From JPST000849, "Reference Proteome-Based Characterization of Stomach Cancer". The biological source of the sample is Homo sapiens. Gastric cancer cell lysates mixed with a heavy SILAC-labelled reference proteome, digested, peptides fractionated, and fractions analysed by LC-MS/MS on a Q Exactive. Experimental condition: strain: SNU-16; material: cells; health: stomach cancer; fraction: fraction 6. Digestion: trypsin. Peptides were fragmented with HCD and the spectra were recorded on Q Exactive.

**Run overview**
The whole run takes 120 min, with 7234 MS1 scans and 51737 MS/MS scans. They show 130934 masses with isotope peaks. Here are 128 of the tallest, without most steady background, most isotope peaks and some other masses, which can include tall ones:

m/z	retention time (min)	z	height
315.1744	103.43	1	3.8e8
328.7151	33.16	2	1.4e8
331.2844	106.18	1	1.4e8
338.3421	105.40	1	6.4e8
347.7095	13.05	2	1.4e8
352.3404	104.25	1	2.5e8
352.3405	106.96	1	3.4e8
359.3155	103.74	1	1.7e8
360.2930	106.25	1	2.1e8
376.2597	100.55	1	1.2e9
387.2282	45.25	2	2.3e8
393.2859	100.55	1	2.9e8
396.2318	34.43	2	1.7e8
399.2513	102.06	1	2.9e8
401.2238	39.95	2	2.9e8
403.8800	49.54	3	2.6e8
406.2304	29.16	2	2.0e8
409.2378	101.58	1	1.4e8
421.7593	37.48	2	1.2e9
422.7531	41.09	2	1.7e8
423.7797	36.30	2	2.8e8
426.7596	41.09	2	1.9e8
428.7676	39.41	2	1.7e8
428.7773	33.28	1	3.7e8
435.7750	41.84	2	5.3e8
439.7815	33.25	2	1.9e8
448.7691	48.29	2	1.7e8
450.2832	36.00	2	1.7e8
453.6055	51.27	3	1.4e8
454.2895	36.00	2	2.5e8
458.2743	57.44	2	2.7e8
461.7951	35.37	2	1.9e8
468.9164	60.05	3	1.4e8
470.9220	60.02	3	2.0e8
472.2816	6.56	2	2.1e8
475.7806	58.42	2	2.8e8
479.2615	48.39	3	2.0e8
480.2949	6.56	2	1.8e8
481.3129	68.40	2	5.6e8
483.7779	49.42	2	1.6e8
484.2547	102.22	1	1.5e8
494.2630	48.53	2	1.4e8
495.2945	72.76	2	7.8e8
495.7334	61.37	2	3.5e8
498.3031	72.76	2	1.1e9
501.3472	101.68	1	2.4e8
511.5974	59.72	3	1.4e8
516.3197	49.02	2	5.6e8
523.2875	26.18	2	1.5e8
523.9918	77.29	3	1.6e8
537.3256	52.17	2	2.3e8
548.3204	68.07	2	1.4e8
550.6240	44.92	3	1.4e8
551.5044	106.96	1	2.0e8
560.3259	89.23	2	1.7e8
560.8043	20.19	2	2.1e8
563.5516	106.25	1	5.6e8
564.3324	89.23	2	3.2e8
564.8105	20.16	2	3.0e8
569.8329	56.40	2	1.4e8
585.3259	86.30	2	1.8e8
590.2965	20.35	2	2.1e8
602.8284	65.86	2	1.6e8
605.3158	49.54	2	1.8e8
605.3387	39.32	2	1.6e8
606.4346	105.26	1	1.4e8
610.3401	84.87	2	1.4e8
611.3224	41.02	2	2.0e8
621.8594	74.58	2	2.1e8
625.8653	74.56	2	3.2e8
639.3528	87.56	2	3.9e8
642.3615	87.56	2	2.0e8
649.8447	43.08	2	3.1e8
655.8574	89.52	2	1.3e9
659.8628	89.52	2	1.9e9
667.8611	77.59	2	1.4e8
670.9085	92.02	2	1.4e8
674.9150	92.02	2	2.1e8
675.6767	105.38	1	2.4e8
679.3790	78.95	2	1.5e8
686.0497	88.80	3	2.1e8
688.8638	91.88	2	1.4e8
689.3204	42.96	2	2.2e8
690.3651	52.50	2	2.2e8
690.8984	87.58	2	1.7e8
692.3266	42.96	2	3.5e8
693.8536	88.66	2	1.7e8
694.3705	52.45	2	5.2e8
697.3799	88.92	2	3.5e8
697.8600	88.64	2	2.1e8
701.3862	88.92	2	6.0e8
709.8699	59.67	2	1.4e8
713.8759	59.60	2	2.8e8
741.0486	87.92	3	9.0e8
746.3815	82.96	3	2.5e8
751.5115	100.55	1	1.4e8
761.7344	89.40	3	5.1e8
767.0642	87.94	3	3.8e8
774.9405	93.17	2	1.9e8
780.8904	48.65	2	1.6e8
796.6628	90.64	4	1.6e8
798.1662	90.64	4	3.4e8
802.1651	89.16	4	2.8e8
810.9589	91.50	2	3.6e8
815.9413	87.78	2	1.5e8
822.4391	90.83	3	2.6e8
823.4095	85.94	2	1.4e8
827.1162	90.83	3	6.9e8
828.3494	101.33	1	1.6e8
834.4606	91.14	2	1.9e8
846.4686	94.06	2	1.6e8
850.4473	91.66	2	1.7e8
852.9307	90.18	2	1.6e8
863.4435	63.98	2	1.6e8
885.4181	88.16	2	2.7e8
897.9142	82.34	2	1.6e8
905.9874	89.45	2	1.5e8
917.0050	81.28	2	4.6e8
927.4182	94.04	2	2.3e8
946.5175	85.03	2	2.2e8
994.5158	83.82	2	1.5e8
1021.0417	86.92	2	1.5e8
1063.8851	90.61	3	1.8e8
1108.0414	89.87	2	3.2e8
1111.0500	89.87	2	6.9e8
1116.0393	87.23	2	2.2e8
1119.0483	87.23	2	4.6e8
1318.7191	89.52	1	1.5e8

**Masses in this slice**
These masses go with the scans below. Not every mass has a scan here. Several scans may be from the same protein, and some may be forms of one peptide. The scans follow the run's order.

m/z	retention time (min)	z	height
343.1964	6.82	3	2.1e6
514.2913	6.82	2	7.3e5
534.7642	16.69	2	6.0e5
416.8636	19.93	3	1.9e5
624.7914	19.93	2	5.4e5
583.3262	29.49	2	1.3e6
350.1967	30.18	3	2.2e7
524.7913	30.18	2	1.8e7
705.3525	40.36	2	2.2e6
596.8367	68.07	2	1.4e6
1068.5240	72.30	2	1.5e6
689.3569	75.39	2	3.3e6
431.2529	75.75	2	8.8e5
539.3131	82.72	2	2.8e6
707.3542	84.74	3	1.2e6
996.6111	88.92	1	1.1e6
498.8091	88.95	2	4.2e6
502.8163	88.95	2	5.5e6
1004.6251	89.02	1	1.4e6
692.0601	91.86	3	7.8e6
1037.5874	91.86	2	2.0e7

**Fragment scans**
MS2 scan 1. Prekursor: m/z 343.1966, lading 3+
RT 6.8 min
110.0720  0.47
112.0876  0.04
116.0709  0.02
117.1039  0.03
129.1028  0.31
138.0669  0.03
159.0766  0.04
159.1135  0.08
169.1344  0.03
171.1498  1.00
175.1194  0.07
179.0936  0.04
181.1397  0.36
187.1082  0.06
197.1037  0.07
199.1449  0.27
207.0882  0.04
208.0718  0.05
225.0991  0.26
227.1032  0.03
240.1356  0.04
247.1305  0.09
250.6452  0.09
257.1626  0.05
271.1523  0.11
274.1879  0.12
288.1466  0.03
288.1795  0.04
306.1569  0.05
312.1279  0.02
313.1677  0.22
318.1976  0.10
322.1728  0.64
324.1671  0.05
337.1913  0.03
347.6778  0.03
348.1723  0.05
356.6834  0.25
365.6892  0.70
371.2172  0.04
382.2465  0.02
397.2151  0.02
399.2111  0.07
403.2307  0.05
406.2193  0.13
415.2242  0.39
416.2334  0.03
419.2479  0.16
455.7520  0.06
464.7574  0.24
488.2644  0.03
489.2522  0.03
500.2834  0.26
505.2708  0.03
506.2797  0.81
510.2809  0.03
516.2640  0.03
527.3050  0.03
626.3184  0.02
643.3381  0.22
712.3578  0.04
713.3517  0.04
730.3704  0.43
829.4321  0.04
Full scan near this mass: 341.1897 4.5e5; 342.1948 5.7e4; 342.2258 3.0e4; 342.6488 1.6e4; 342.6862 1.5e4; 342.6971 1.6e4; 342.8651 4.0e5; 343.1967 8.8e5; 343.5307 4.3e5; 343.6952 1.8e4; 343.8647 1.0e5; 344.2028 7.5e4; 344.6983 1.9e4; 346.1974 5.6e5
Ion assignments:
181.1397  y1
318.1976  y2
419.2479  y3
506.2797  y4
643.3381  y5
322.1728  y5^2+
730.3704  y6
365.6892  y6^2+
829.4321  y7
415.2242  y7^2+
464.7574  y8^2+
199.1449  b2
488.2644  y4-H2O
489.2522  y4-NH3
626.3184  y5-NH3
313.1677  y5-H2O^2+
712.3578  y6-H2O
356.6834  y6-H2O^2+
406.2193  y7-H2O^2+
455.7520  y8-H2O^2+
171.1498  a2
337.1913  p-H2O^3+
159.1135  int(VS-CO)
187.1082  int(VS)
197.1037  int(SH-CO)
207.0882  int(SH-H2O)
225.0991  int(SH)
306.1569  int(VSH-H2O)
324.1671  int(VSH)
110.0720  imm H
First choice: VVVSHSTHR[Label:13C(6)] (99%)
From: Eukaryotic translation initiation factor 3 subunit M (EIF3M, Q7L2H7)

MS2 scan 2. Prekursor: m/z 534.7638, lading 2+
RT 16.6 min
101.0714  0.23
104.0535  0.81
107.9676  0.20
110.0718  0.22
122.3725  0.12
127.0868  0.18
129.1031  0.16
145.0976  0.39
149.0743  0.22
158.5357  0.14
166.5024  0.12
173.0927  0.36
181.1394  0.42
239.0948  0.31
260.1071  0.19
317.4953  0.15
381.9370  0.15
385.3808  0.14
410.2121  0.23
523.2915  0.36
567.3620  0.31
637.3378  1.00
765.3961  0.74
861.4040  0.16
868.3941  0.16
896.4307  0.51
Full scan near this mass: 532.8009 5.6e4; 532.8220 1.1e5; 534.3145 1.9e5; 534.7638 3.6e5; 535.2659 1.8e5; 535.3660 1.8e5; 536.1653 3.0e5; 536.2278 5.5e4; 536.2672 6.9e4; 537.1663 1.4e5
Ion assignments:
181.1394  y1
410.2121  y3
523.2915  y4
637.3378  y5
765.3961  y6
896.4307  y7
173.0927  b2
145.0976  a2
260.1071  int(MQ)
101.0714  imm Q
104.0535  imm M
First choice: ATMQNLNDR[Label:13C(6)] (99%)
From: Keratin, type I cytoskeletal 17 (KRT17, Q04695) (or a close relative), a common contaminant

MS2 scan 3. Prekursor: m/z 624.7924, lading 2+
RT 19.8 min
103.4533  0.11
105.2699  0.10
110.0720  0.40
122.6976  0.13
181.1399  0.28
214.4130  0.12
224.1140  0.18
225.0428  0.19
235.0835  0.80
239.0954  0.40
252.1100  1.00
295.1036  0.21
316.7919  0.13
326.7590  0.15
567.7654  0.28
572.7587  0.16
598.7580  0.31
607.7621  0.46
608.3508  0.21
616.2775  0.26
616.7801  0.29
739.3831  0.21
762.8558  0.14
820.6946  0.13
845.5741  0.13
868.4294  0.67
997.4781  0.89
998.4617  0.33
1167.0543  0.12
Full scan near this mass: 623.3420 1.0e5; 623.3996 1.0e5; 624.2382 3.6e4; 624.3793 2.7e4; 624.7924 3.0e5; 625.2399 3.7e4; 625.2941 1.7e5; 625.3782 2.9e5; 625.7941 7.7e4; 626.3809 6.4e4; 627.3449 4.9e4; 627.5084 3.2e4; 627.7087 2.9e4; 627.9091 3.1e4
Ion assignments:
181.1399  y1
739.3831  y6
868.4294  y7
997.4781  y8
567.7654  y9^2+
252.1100  b2
235.0835  b2-NH3
224.1140  a2
616.2775  p-NH3^2+
110.0720  imm H
616.7801  p-NH3^2+ 13C
First choice: NHEEEMNALR[Label:13C(6)] (99%)
From: Keratin, type I cytoskeletal 17 (KRT17, Q04695) (or a close relative), a common contaminant

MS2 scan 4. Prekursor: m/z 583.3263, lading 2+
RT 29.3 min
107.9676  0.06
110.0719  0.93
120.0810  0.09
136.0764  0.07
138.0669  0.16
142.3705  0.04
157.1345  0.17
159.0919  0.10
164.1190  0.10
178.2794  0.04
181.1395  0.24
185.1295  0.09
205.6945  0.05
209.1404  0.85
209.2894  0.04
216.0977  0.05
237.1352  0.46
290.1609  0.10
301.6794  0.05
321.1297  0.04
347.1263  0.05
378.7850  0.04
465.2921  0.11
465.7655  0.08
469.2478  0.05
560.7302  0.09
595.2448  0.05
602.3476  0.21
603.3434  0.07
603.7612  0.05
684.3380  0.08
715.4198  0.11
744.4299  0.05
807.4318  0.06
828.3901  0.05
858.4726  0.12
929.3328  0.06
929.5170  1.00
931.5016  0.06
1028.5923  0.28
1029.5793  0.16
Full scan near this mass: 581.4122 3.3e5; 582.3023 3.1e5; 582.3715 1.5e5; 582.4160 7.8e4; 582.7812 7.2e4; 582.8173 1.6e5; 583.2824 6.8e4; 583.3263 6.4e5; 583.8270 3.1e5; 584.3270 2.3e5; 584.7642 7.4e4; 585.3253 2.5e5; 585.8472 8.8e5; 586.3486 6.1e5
Ion assignments:
181.1395  y1
744.4299  y6
858.4726  y7
929.5170  y8
1028.5923  y9
237.1352  b2
290.1609  b3-H2O
209.1404  a2
216.0977  int(NT)
110.0719  imm H
136.0764  imm Y
First choice: HVANTLSVYR[Label:13C(6)] (99%)
From: GPI-anchor transamidase (PIGK, Q92643)

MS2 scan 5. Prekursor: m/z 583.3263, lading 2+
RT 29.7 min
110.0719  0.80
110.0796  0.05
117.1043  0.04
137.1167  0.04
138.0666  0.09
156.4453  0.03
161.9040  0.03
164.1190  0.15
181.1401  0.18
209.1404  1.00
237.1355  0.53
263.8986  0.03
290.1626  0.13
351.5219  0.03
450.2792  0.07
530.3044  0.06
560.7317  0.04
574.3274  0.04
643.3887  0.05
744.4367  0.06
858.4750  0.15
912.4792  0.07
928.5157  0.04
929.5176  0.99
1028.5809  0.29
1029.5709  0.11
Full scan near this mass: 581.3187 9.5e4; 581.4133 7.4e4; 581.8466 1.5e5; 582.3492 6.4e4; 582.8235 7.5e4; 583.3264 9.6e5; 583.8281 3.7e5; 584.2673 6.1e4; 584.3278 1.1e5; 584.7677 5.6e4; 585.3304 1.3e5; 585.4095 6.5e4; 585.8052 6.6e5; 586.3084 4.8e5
Same precursor as scan 4 and at about the same time. Shared peaks include that scan's b2, y1, y6, y7, y8 and y9.
Ion assignments:
181.1401  y1
530.3044  y4
643.3887  y5
744.4367  y6
858.4750  y7
929.5176  y8
1028.5809  y9
237.1355  b2
290.1626  b3-H2O
209.1404  a2
110.0719  imm H
First choice: HVANTLSVYR[Label:13C(6)] (99%)
From: GPI-anchor transamidase (PIGK, Q92643)

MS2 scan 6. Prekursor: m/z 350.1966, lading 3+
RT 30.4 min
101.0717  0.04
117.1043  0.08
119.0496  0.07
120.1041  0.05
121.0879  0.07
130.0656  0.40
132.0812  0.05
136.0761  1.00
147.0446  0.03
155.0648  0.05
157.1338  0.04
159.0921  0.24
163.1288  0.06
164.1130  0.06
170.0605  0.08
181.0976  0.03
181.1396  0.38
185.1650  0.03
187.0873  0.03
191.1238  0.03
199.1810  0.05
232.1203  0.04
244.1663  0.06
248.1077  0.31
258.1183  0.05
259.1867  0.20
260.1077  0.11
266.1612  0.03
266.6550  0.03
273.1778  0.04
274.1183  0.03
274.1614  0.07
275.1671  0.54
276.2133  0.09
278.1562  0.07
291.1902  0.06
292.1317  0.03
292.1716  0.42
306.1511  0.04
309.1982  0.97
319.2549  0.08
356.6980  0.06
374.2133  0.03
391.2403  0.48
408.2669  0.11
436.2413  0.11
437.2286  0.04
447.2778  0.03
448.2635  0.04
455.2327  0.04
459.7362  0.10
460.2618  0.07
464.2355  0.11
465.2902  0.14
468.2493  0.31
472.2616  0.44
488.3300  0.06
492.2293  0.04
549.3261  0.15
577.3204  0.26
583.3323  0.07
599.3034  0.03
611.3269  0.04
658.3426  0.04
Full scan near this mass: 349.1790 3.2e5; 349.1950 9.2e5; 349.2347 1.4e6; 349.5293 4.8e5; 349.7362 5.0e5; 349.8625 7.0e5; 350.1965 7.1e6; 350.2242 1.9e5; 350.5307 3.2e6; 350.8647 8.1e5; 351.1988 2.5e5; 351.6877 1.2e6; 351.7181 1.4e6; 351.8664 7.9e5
Ion assignments:
181.1396  y1
309.1982  y2
472.2616  y3
658.3426  y4
468.2493  y6^2+
276.2133  b2
391.2403  b3
577.3204  b4
163.1288  y1-H2O
164.1130  y1-NH3
291.1902  y2-H2O
292.1716  y2-NH3
455.2327  y3-NH3
459.7362  y6-NH3^2+
259.1867  b2-NH3
374.2133  b3-NH3
549.3261  a4
278.1562  int(R[Label:13C(6)]D)
292.1317  int(YQ)
464.2355  int(R[Label:13C(6)]DW)
101.0717  imm Q
136.0761  imm Y
159.0921  imm W
First choice: IR[Label:13C(6)]DWYQR[Label:13C(6)] (99%)
From: Keratin, type I cytoskeletal 17 (KRT17, Q04695) (or a close relative), a common contaminant

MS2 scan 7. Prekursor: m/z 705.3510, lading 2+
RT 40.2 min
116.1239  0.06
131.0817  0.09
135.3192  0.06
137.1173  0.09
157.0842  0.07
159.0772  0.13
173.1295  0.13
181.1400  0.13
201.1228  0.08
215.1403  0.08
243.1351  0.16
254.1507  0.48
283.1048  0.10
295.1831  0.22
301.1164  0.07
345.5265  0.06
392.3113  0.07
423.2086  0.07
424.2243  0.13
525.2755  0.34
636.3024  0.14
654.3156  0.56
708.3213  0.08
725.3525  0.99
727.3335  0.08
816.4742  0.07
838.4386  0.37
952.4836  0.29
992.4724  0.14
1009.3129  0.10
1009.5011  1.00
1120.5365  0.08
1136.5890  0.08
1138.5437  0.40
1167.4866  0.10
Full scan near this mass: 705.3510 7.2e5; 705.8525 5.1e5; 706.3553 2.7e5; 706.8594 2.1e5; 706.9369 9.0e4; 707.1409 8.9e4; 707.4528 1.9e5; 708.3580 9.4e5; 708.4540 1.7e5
Ion assignments:
181.1400  y1
295.1831  y2
424.2243  y3
525.2755  y4
654.3156  y5
725.3525  y6
838.4386  y7
952.4836  y8
1009.5011  y9
1138.5437  y10
159.0772  b2
636.3024  y5-H2O
708.3213  y6-NH3
992.4724  y9-NH3
1120.5365  y10-H2O
254.1507  b3-H2O
131.0817  a2
173.1295  int(SL-CO)
201.1228  int(SL)
215.1403  int(LE-CO)
243.1351  int(LE)
283.1048  int(EGN-H2O)
301.1164  int(EGN)
First choice: ASLEGNLAETENR[Label:13C(6)] (99%)
From: Keratin, type I cytoskeletal 17 (KRT17, Q04695) (or a close relative), a common contaminant

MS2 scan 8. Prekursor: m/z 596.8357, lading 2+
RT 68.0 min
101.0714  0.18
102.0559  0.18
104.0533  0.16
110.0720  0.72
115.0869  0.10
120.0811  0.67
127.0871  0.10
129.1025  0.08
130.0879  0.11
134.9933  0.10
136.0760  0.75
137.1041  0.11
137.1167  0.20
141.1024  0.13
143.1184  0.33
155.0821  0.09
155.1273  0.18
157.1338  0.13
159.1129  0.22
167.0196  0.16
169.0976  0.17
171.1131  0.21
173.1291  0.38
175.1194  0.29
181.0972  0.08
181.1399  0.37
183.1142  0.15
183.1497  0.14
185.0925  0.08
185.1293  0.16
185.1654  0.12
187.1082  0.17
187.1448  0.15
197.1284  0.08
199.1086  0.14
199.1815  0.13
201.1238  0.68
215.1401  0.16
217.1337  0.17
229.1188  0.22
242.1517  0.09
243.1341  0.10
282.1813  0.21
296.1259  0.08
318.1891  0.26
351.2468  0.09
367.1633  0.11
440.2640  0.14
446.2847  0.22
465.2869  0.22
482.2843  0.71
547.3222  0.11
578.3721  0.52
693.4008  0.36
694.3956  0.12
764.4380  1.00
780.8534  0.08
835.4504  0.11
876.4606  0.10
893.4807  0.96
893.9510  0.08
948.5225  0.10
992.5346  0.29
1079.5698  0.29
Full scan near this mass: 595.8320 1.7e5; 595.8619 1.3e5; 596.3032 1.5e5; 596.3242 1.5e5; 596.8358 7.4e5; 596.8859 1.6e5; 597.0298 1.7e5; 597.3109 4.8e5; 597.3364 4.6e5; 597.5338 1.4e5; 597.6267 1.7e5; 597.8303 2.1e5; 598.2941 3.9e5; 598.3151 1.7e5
Ion assignments:
181.1399  y1
351.2468  y3
465.2869  y4
578.3721  y5
693.4008  y6
764.4380  y7
893.4807  y8
1079.5698  y10
201.1238  b2
876.4606  y8-NH3
183.1142  b2-H2O
282.1813  b3-H2O
173.1291  a2
102.0559  imm E
First choice: LSVEADINGLR[Label:13C(6)] (99%)
From: Keratin, type I cytoskeletal 17 (KRT17, Q04695) (or a close relative), a common contaminant

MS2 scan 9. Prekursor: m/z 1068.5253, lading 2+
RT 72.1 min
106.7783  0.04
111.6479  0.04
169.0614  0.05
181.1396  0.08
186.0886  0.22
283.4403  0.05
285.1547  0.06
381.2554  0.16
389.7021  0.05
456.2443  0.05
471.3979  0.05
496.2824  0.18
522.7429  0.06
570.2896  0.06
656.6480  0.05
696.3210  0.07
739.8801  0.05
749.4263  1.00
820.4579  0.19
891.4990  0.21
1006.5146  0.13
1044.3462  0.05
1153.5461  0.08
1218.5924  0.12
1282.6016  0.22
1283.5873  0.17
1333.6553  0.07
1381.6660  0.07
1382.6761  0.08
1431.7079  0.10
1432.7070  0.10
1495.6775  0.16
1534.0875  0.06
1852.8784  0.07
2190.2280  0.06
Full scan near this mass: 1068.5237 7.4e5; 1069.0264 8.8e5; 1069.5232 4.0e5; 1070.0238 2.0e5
Ion assignments:
181.1396  y1
381.2554  y3
496.2824  y4
749.4263  y7
820.4579  y8
891.4990  y9
1006.5146  y10
1153.5461  y11
1282.6016  y12
1381.6660  y13
186.0886  b2
285.1547  b3
1431.7079  y14-CH4SO
169.0614  b2-NH3
456.2443  int(EINV)
1382.6761  y13 13C
1432.7070  y14-CH4SO 13C
First choice: GQVGGEINVEM[Oxidation]DAAPGVDLSR[Label:13C(6)] (99%)
From: Keratin, type I cytoskeletal 17 (KRT17, Q04695) (or a close relative), a common contaminant

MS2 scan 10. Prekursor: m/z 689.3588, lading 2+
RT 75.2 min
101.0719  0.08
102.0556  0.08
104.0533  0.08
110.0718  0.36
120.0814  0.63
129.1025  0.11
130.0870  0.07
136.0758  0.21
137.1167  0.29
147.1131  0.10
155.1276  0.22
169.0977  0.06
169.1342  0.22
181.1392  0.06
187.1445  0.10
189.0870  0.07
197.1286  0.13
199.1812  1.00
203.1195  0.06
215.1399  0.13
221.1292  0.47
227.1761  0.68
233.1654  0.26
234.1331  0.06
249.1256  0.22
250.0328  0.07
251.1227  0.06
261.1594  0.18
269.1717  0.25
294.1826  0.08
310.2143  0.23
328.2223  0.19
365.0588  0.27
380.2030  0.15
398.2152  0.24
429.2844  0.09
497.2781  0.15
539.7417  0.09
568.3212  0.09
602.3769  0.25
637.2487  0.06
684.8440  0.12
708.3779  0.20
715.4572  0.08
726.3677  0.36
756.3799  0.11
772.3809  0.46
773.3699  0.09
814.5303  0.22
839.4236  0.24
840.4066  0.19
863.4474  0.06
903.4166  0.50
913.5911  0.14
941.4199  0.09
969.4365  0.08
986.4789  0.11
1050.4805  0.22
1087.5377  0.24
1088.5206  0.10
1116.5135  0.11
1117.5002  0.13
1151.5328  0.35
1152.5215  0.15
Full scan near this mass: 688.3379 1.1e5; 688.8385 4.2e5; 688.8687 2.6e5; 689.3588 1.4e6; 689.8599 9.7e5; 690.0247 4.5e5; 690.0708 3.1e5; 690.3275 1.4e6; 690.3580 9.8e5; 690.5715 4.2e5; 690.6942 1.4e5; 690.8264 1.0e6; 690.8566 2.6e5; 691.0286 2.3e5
Ion assignments:
155.1276  y1
269.1717  y2
398.2152  y3
497.2781  y4
568.3212  y5
772.3809  y7
903.4166  y8
1050.4805  y9
1151.5328  y10
227.1761  b2
328.2223  b3
137.1167  y1-H2O
380.2030  y3-H2O
708.3779  y7-CH4SO
839.4236  y8-CH4SO
1087.5377  y10-CH4SO
310.2143  b3-H2O
199.1812  a2
187.1445  int(LT-CO)
197.1286  int(LT-H2O)
215.1399  int(LT)
221.1292  int(TF-CO)
249.1256  int(TF)
102.0556  imm E
104.0533  imm M
120.0814  imm F
First choice: LLTFMGM[Oxidation]AVENK[Label:13C(6)15N(2)] (90%); or LLTFM[Oxidation]GMAVENK[Label:13C(6)15N(2)] (10%)
Too few site-determining ions to place the modification firmly.
From: Eukaryotic translation initiation factor 3 subunit M (EIF3M, Q7L2H7)

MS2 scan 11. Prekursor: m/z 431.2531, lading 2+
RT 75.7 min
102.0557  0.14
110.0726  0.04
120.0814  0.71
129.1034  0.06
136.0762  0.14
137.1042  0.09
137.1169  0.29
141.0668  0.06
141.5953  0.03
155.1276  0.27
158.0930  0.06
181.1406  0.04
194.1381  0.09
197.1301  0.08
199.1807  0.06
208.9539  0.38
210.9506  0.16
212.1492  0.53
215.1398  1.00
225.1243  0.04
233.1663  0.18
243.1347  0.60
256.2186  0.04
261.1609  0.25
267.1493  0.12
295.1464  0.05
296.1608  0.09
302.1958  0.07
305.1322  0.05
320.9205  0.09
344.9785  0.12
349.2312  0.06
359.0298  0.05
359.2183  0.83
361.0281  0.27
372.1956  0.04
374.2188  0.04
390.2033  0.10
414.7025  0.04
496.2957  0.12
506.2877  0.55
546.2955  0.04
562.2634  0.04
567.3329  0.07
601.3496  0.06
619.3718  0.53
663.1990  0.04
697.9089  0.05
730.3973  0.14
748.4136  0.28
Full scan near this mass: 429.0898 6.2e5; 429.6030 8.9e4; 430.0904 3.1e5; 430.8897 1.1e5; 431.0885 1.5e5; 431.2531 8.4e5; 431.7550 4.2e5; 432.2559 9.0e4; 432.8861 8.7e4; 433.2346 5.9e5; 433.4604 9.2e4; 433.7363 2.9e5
Ion assignments:
155.1276  y1
212.1492  y2
359.2183  y3
506.2877  y4
619.3718  y5
748.4136  y6
243.1347  b2
137.1169  y1-H2O
194.1381  y2-H2O
730.3973  y6-H2O
225.1243  b2-H2O
215.1398  a2
233.1663  int(IF-CO)
261.1609  int(IF)
267.1493  int(FF-CO)
295.1464  int(FF)
372.1956  int(EIF-H2O)
390.2033  int(EIF)
102.0557  imm E
120.0814  imm F
First choice: LEIFFGK[Label:13C(6)15N(2)] (99%)
From: Interferon-induced 35 kDa protein (IFI35, P80217)

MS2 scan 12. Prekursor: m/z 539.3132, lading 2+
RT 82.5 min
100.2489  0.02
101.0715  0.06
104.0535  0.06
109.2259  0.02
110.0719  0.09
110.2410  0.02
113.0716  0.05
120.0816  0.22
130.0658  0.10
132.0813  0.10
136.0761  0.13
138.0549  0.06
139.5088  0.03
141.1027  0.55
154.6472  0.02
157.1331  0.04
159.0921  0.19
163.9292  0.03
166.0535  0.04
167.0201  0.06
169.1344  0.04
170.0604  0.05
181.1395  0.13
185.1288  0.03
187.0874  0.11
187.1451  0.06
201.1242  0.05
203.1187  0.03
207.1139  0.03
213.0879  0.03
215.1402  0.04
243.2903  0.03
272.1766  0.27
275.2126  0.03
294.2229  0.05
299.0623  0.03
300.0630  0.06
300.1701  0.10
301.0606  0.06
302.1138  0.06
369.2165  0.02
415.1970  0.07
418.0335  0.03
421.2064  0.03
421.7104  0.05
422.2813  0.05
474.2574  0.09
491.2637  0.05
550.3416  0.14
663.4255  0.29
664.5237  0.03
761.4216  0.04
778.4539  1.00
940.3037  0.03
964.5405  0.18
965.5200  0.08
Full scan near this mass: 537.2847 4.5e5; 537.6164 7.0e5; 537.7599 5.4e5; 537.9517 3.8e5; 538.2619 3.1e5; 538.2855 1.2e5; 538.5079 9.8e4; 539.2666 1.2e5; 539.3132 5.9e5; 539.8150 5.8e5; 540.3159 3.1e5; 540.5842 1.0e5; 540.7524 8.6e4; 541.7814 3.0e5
Ion assignments:
181.1395  y1
294.2229  y2
422.2813  y3
550.3416  y4
663.4255  y5
778.4539  y6
964.5405  y7
300.1701  b2
415.1970  b3
761.4216  y6-NH3
474.2574  y7-NH3^2+
272.1766  a2
302.1138  int(WD)
101.0715  imm Q
159.0921  imm W
First choice: LWDLQQLR[Label:13C(6)] (99%)
From: Interferon-induced 35 kDa protein (IFI35, P80217)

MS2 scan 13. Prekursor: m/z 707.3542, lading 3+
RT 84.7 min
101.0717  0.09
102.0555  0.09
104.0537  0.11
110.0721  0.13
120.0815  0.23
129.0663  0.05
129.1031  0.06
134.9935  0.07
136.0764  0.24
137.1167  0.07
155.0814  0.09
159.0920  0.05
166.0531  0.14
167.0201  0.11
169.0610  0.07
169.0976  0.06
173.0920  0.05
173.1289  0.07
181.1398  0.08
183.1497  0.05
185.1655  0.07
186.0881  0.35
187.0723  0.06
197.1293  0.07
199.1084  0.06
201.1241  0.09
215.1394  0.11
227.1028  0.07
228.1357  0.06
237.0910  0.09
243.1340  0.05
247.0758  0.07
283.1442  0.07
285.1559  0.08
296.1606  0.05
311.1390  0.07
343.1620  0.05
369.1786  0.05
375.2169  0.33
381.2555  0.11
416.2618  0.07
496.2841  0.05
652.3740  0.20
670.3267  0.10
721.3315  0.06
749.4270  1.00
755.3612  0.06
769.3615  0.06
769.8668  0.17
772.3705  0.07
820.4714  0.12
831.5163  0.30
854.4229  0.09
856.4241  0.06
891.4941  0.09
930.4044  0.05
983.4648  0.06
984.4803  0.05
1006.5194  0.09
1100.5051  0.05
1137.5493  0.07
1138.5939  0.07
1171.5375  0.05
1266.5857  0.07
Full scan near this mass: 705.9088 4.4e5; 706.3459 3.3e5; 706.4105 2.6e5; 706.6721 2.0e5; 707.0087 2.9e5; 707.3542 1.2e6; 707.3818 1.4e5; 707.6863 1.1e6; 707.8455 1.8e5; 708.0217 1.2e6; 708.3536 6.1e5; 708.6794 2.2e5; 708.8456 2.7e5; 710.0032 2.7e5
Compared with scan 9, the neutral mass is about 16.00 Da lighter. Shared peaks include that scan's b3, y1, y3, y4, y7, y8, y9 and y10. Shifted by that mass: scan 9's y11 to 1137.5493, y12 to 1266.5857.
Ion assignments:
181.1398  y1
381.2555  y3
496.2841  y4
652.3740  y6
749.4270  y7
375.2169  y7^2+
820.4714  y8
891.4941  y9
1006.5194  y10
1137.5493  y11
1266.5857  y12
186.0881  b2
285.1559  b3
755.3612  b8
854.4229  b9
983.4648  b10
169.0610  b2-NH3
155.0814  int(PG)
169.0976  int(AP)
173.1289  int(LS-CO)
187.0723  int(GE)
201.1241  int(LS)
215.1394  int(EI-CO)
228.1357  int(QV)
243.1340  int(EI)
247.0758  int(MD)
343.1620  int(NVE)
369.1786  int(PGVD)
101.0717  imm Q
102.0555  imm E
104.0537  imm M
First choice: GQVGGEINVEMDAAPGVDLSR[Label:13C(6)] (99%)
From: Keratin, type I cytoskeletal 17 (KRT17, Q04695) (or a close relative), a common contaminant

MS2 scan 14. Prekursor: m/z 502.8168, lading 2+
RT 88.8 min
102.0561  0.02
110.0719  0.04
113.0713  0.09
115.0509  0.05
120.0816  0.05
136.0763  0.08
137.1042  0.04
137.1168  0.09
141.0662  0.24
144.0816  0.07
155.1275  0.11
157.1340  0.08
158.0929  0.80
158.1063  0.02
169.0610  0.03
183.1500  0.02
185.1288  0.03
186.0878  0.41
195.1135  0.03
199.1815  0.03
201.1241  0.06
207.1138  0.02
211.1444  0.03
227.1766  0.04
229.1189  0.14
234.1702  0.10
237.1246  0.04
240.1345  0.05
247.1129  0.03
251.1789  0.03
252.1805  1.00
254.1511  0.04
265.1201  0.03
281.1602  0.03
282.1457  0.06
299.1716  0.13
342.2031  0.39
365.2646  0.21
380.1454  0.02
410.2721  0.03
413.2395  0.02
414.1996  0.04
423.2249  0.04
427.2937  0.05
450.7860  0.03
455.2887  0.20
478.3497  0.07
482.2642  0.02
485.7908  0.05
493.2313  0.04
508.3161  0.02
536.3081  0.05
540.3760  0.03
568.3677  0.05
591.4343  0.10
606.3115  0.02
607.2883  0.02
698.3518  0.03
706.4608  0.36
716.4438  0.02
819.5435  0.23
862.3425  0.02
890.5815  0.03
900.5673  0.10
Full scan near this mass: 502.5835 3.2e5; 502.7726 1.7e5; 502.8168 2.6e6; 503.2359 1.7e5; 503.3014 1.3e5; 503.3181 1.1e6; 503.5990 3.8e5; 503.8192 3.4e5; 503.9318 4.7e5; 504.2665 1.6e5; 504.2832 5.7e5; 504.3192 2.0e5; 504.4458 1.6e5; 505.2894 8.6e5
Ion assignments:
155.1275  y1
252.1805  y2
365.2646  y3
478.3497  y4
591.4343  y5
706.4608  y6
819.5435  y7
410.2721  y7^2+
890.5815  y8
186.0878  b2
299.1716  b3
414.1996  b4
137.1168  y1-H2O
234.1702  y2-H2O
169.0610  b2-NH3
281.1602  b3-H2O
282.1457  b3-NH3
158.0929  a2
157.1340  int(AL-CO)
183.1500  int(LP-CO)
185.1288  int(AL)
199.1815  int(LL-CO)
201.1241  int(LD-CO)
211.1444  int(LP)
227.1766  int(LL)
229.1189  int(LD)
342.2031  int(LDL)
413.2395  int(ALDL)
455.2887  int(LDLL)
First choice: NALDLLLPK[Label:13C(6)15N(2)] (99%)
From: Adenylosuccinate lyase (ADSL, P30566)

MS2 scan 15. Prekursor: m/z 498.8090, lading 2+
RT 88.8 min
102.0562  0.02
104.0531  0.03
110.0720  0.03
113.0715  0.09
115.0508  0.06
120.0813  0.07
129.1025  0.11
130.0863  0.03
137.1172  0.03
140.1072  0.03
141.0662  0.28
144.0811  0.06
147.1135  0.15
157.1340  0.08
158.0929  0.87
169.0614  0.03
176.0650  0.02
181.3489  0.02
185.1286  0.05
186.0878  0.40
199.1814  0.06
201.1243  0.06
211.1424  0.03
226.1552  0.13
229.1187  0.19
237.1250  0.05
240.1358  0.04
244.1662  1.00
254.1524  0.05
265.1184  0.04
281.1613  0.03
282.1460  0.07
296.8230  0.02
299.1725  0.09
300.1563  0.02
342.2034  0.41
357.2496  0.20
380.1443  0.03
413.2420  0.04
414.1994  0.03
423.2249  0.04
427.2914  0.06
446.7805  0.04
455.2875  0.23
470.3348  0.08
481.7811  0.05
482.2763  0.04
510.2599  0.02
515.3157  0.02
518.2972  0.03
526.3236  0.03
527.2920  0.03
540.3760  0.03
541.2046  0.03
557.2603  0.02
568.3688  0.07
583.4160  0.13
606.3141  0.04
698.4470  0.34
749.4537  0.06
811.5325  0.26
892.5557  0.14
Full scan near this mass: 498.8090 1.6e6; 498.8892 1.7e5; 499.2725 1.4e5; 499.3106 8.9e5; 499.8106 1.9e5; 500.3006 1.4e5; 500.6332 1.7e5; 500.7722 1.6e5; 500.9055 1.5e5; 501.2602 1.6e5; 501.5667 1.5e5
Against scan 14, the neutral mass is about 8.02 Da lighter. Shared peaks include that scan's b2, b3 and b4. Shifted by that mass: scan 14's y1 to 147.1135, y2 to 244.1662, y3 to 357.2496, y4 to 470.3348, y5 to 583.4160.
Ion assignments:
147.1135  y1
244.1662  y2
357.2496  y3
470.3348  y4
583.4160  y5
698.4470  y6
811.5325  y7
186.0878  b2
299.1725  b3
414.1994  b4
129.1025  y1-H2O
130.0863  y1-NH3
226.1552  y2-H2O
169.0614  b2-NH3
281.1613  b3-H2O
282.1460  b3-NH3
510.2599  b5-NH3
158.0929  a2
157.1340  int(AL-CO)
185.1286  int(AL)
201.1243  int(LD-CO)
229.1187  int(LD)
300.1563  int(ALD)
342.2034  int(LDL)
413.2420  int(ALDL)
455.2875  int(LDLL)
First choice: NALDLLLPK (99%)
From: Adenylosuccinate lyase (ADSL, P30566)

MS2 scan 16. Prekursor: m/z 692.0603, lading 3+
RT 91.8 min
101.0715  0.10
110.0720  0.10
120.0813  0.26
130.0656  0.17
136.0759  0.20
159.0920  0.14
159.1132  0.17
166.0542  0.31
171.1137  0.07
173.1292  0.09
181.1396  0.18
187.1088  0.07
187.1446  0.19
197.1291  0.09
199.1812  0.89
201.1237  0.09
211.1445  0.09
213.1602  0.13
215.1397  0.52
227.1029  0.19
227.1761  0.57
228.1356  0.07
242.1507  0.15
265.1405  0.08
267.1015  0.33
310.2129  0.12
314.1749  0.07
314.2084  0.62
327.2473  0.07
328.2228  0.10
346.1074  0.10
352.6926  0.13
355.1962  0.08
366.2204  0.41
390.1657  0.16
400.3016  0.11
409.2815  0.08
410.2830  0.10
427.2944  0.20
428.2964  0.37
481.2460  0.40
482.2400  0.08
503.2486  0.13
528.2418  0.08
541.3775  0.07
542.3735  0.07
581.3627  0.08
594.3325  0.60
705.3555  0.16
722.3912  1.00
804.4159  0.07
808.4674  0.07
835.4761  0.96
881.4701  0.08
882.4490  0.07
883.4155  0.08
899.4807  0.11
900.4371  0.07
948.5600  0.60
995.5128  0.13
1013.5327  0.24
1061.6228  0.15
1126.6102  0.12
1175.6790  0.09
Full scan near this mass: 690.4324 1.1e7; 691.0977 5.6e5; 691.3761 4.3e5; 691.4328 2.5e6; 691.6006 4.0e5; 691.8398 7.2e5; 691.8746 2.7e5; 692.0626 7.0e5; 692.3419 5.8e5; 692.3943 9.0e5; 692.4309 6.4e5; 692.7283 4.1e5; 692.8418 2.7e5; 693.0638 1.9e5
Ion assignments:
181.1396  y1
366.2204  y3
481.2460  y4
594.3325  y5
722.3912  y6
835.4761  y7
948.5600  y8
1175.6790  y10
227.1761  b2
328.2228  b3
899.4807  b9
1013.5327  b10
1126.6102  b11
705.3555  y6-NH3
352.6926  y6-H2O^2+
310.2129  b3-H2O
581.3627  b6-H2O
881.4701  b9-H2O
882.4490  b9-NH3
995.5128  b10-H2O
199.1812  a2
173.1292  int(TV-CO)
187.1446  int(LT-CO)
197.1291  int(LT-H2O)
201.1237  int(TV)
215.1397  int(LT)
228.1356  int(NI)
242.1507  int(LQ)
101.0715  imm Q
First choice: ILTATVDNANILLQIDNAR[Label:13C(6)] (99%)
From: Keratin, type I cytoskeletal 17 (KRT17, Q04695) (or a close relative), a common contaminant

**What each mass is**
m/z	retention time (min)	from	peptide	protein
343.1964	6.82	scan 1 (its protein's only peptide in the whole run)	VVVSHSTHR[Label:13C(6)]	EIF3M (rests on one peptide)
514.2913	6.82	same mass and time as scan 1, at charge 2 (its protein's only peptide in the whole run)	VVVSHSTHR[Label:13C(6)]	EIF3M (rests on one peptide)
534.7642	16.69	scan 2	ATMQNLNDR[Label:13C(6)]	KRT17 (or a close relative), a contaminant
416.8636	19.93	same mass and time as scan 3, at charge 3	NHEEEMNALR[Label:13C(6)]	KRT17 (or a close relative), a contaminant
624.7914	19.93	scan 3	NHEEEMNALR[Label:13C(6)]	KRT17 (or a close relative), a contaminant
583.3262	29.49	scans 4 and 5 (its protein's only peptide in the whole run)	HVANTLSVYR[Label:13C(6)]	PIGK (rests on one peptide)
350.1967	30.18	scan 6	IR[Label:13C(6)]DWYQR[Label:13C(6)]	KRT17 (or a close relative), a contaminant
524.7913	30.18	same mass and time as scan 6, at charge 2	IR[Label:13C(6)]DWYQR[Label:13C(6)]	KRT17 (or a close relative), a contaminant
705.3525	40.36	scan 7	ASLEGNLAETENR[Label:13C(6)]	KRT17 (or a close relative), a contaminant
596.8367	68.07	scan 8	LSVEADINGLR[Label:13C(6)]	KRT17 (or a close relative), a contaminant
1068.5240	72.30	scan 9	GQVGGEINVEM[Oxidation]DAAPGVDLSR[Label:13C(6)]	KRT17 (or a close relative), a contaminant
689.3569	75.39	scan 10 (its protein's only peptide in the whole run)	LLTFMGM[Oxidation]AVENK[Label:13C(6)15N(2)] (site uncertain)	EIF3M (rests on one peptide)
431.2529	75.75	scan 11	LEIFFGK[Label:13C(6)15N(2)]	IFI35
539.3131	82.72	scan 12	LWDLQQLR[Label:13C(6)]	IFI35
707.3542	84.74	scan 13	GQVGGEINVEMDAAPGVDLSR[Label:13C(6)]	KRT17 (or a close relative), a contaminant
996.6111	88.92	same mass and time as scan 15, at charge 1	NALDLLLPK	ADSL
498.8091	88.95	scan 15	NALDLLLPK	ADSL
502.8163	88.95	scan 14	NALDLLLPK[Label:13C(6)15N(2)]	ADSL
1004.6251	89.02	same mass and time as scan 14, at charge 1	NALDLLLPK[Label:13C(6)15N(2)]	ADSL
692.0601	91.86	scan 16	ILTATVDNANILLQIDNAR[Label:13C(6)]	KRT17 (or a close relative), a contaminant
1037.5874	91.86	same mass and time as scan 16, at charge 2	ILTATVDNANILLQIDNAR[Label:13C(6)]	KRT17 (or a close relative), a contaminant

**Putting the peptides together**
- Scans 1 and 10: 2 peptides of Eukaryotic translation initiation factor 3 subunit M (EIF3M, Q7L2H7). These scans cover residues 279-290 and 332-340 of its 374 residues.
- Scans 2, 3, 6, 7, 8, 9, 13 and 16: 7 peptides of Keratin, type I cytoskeletal 17 (KRT17, Q04695), a common contaminant. These scans cover residues 86-94, 116-122, 145-163, 181-191, 221-251 and 322-334 of its 432 residues. 3 of the peptides could also come from a close relative.
- Scans 11 and 12: 2 peptides of Interferon-induced 35 kDa protein (IFI35, P80217). These scans cover residues 23-30 and 155-161 of its 286 residues.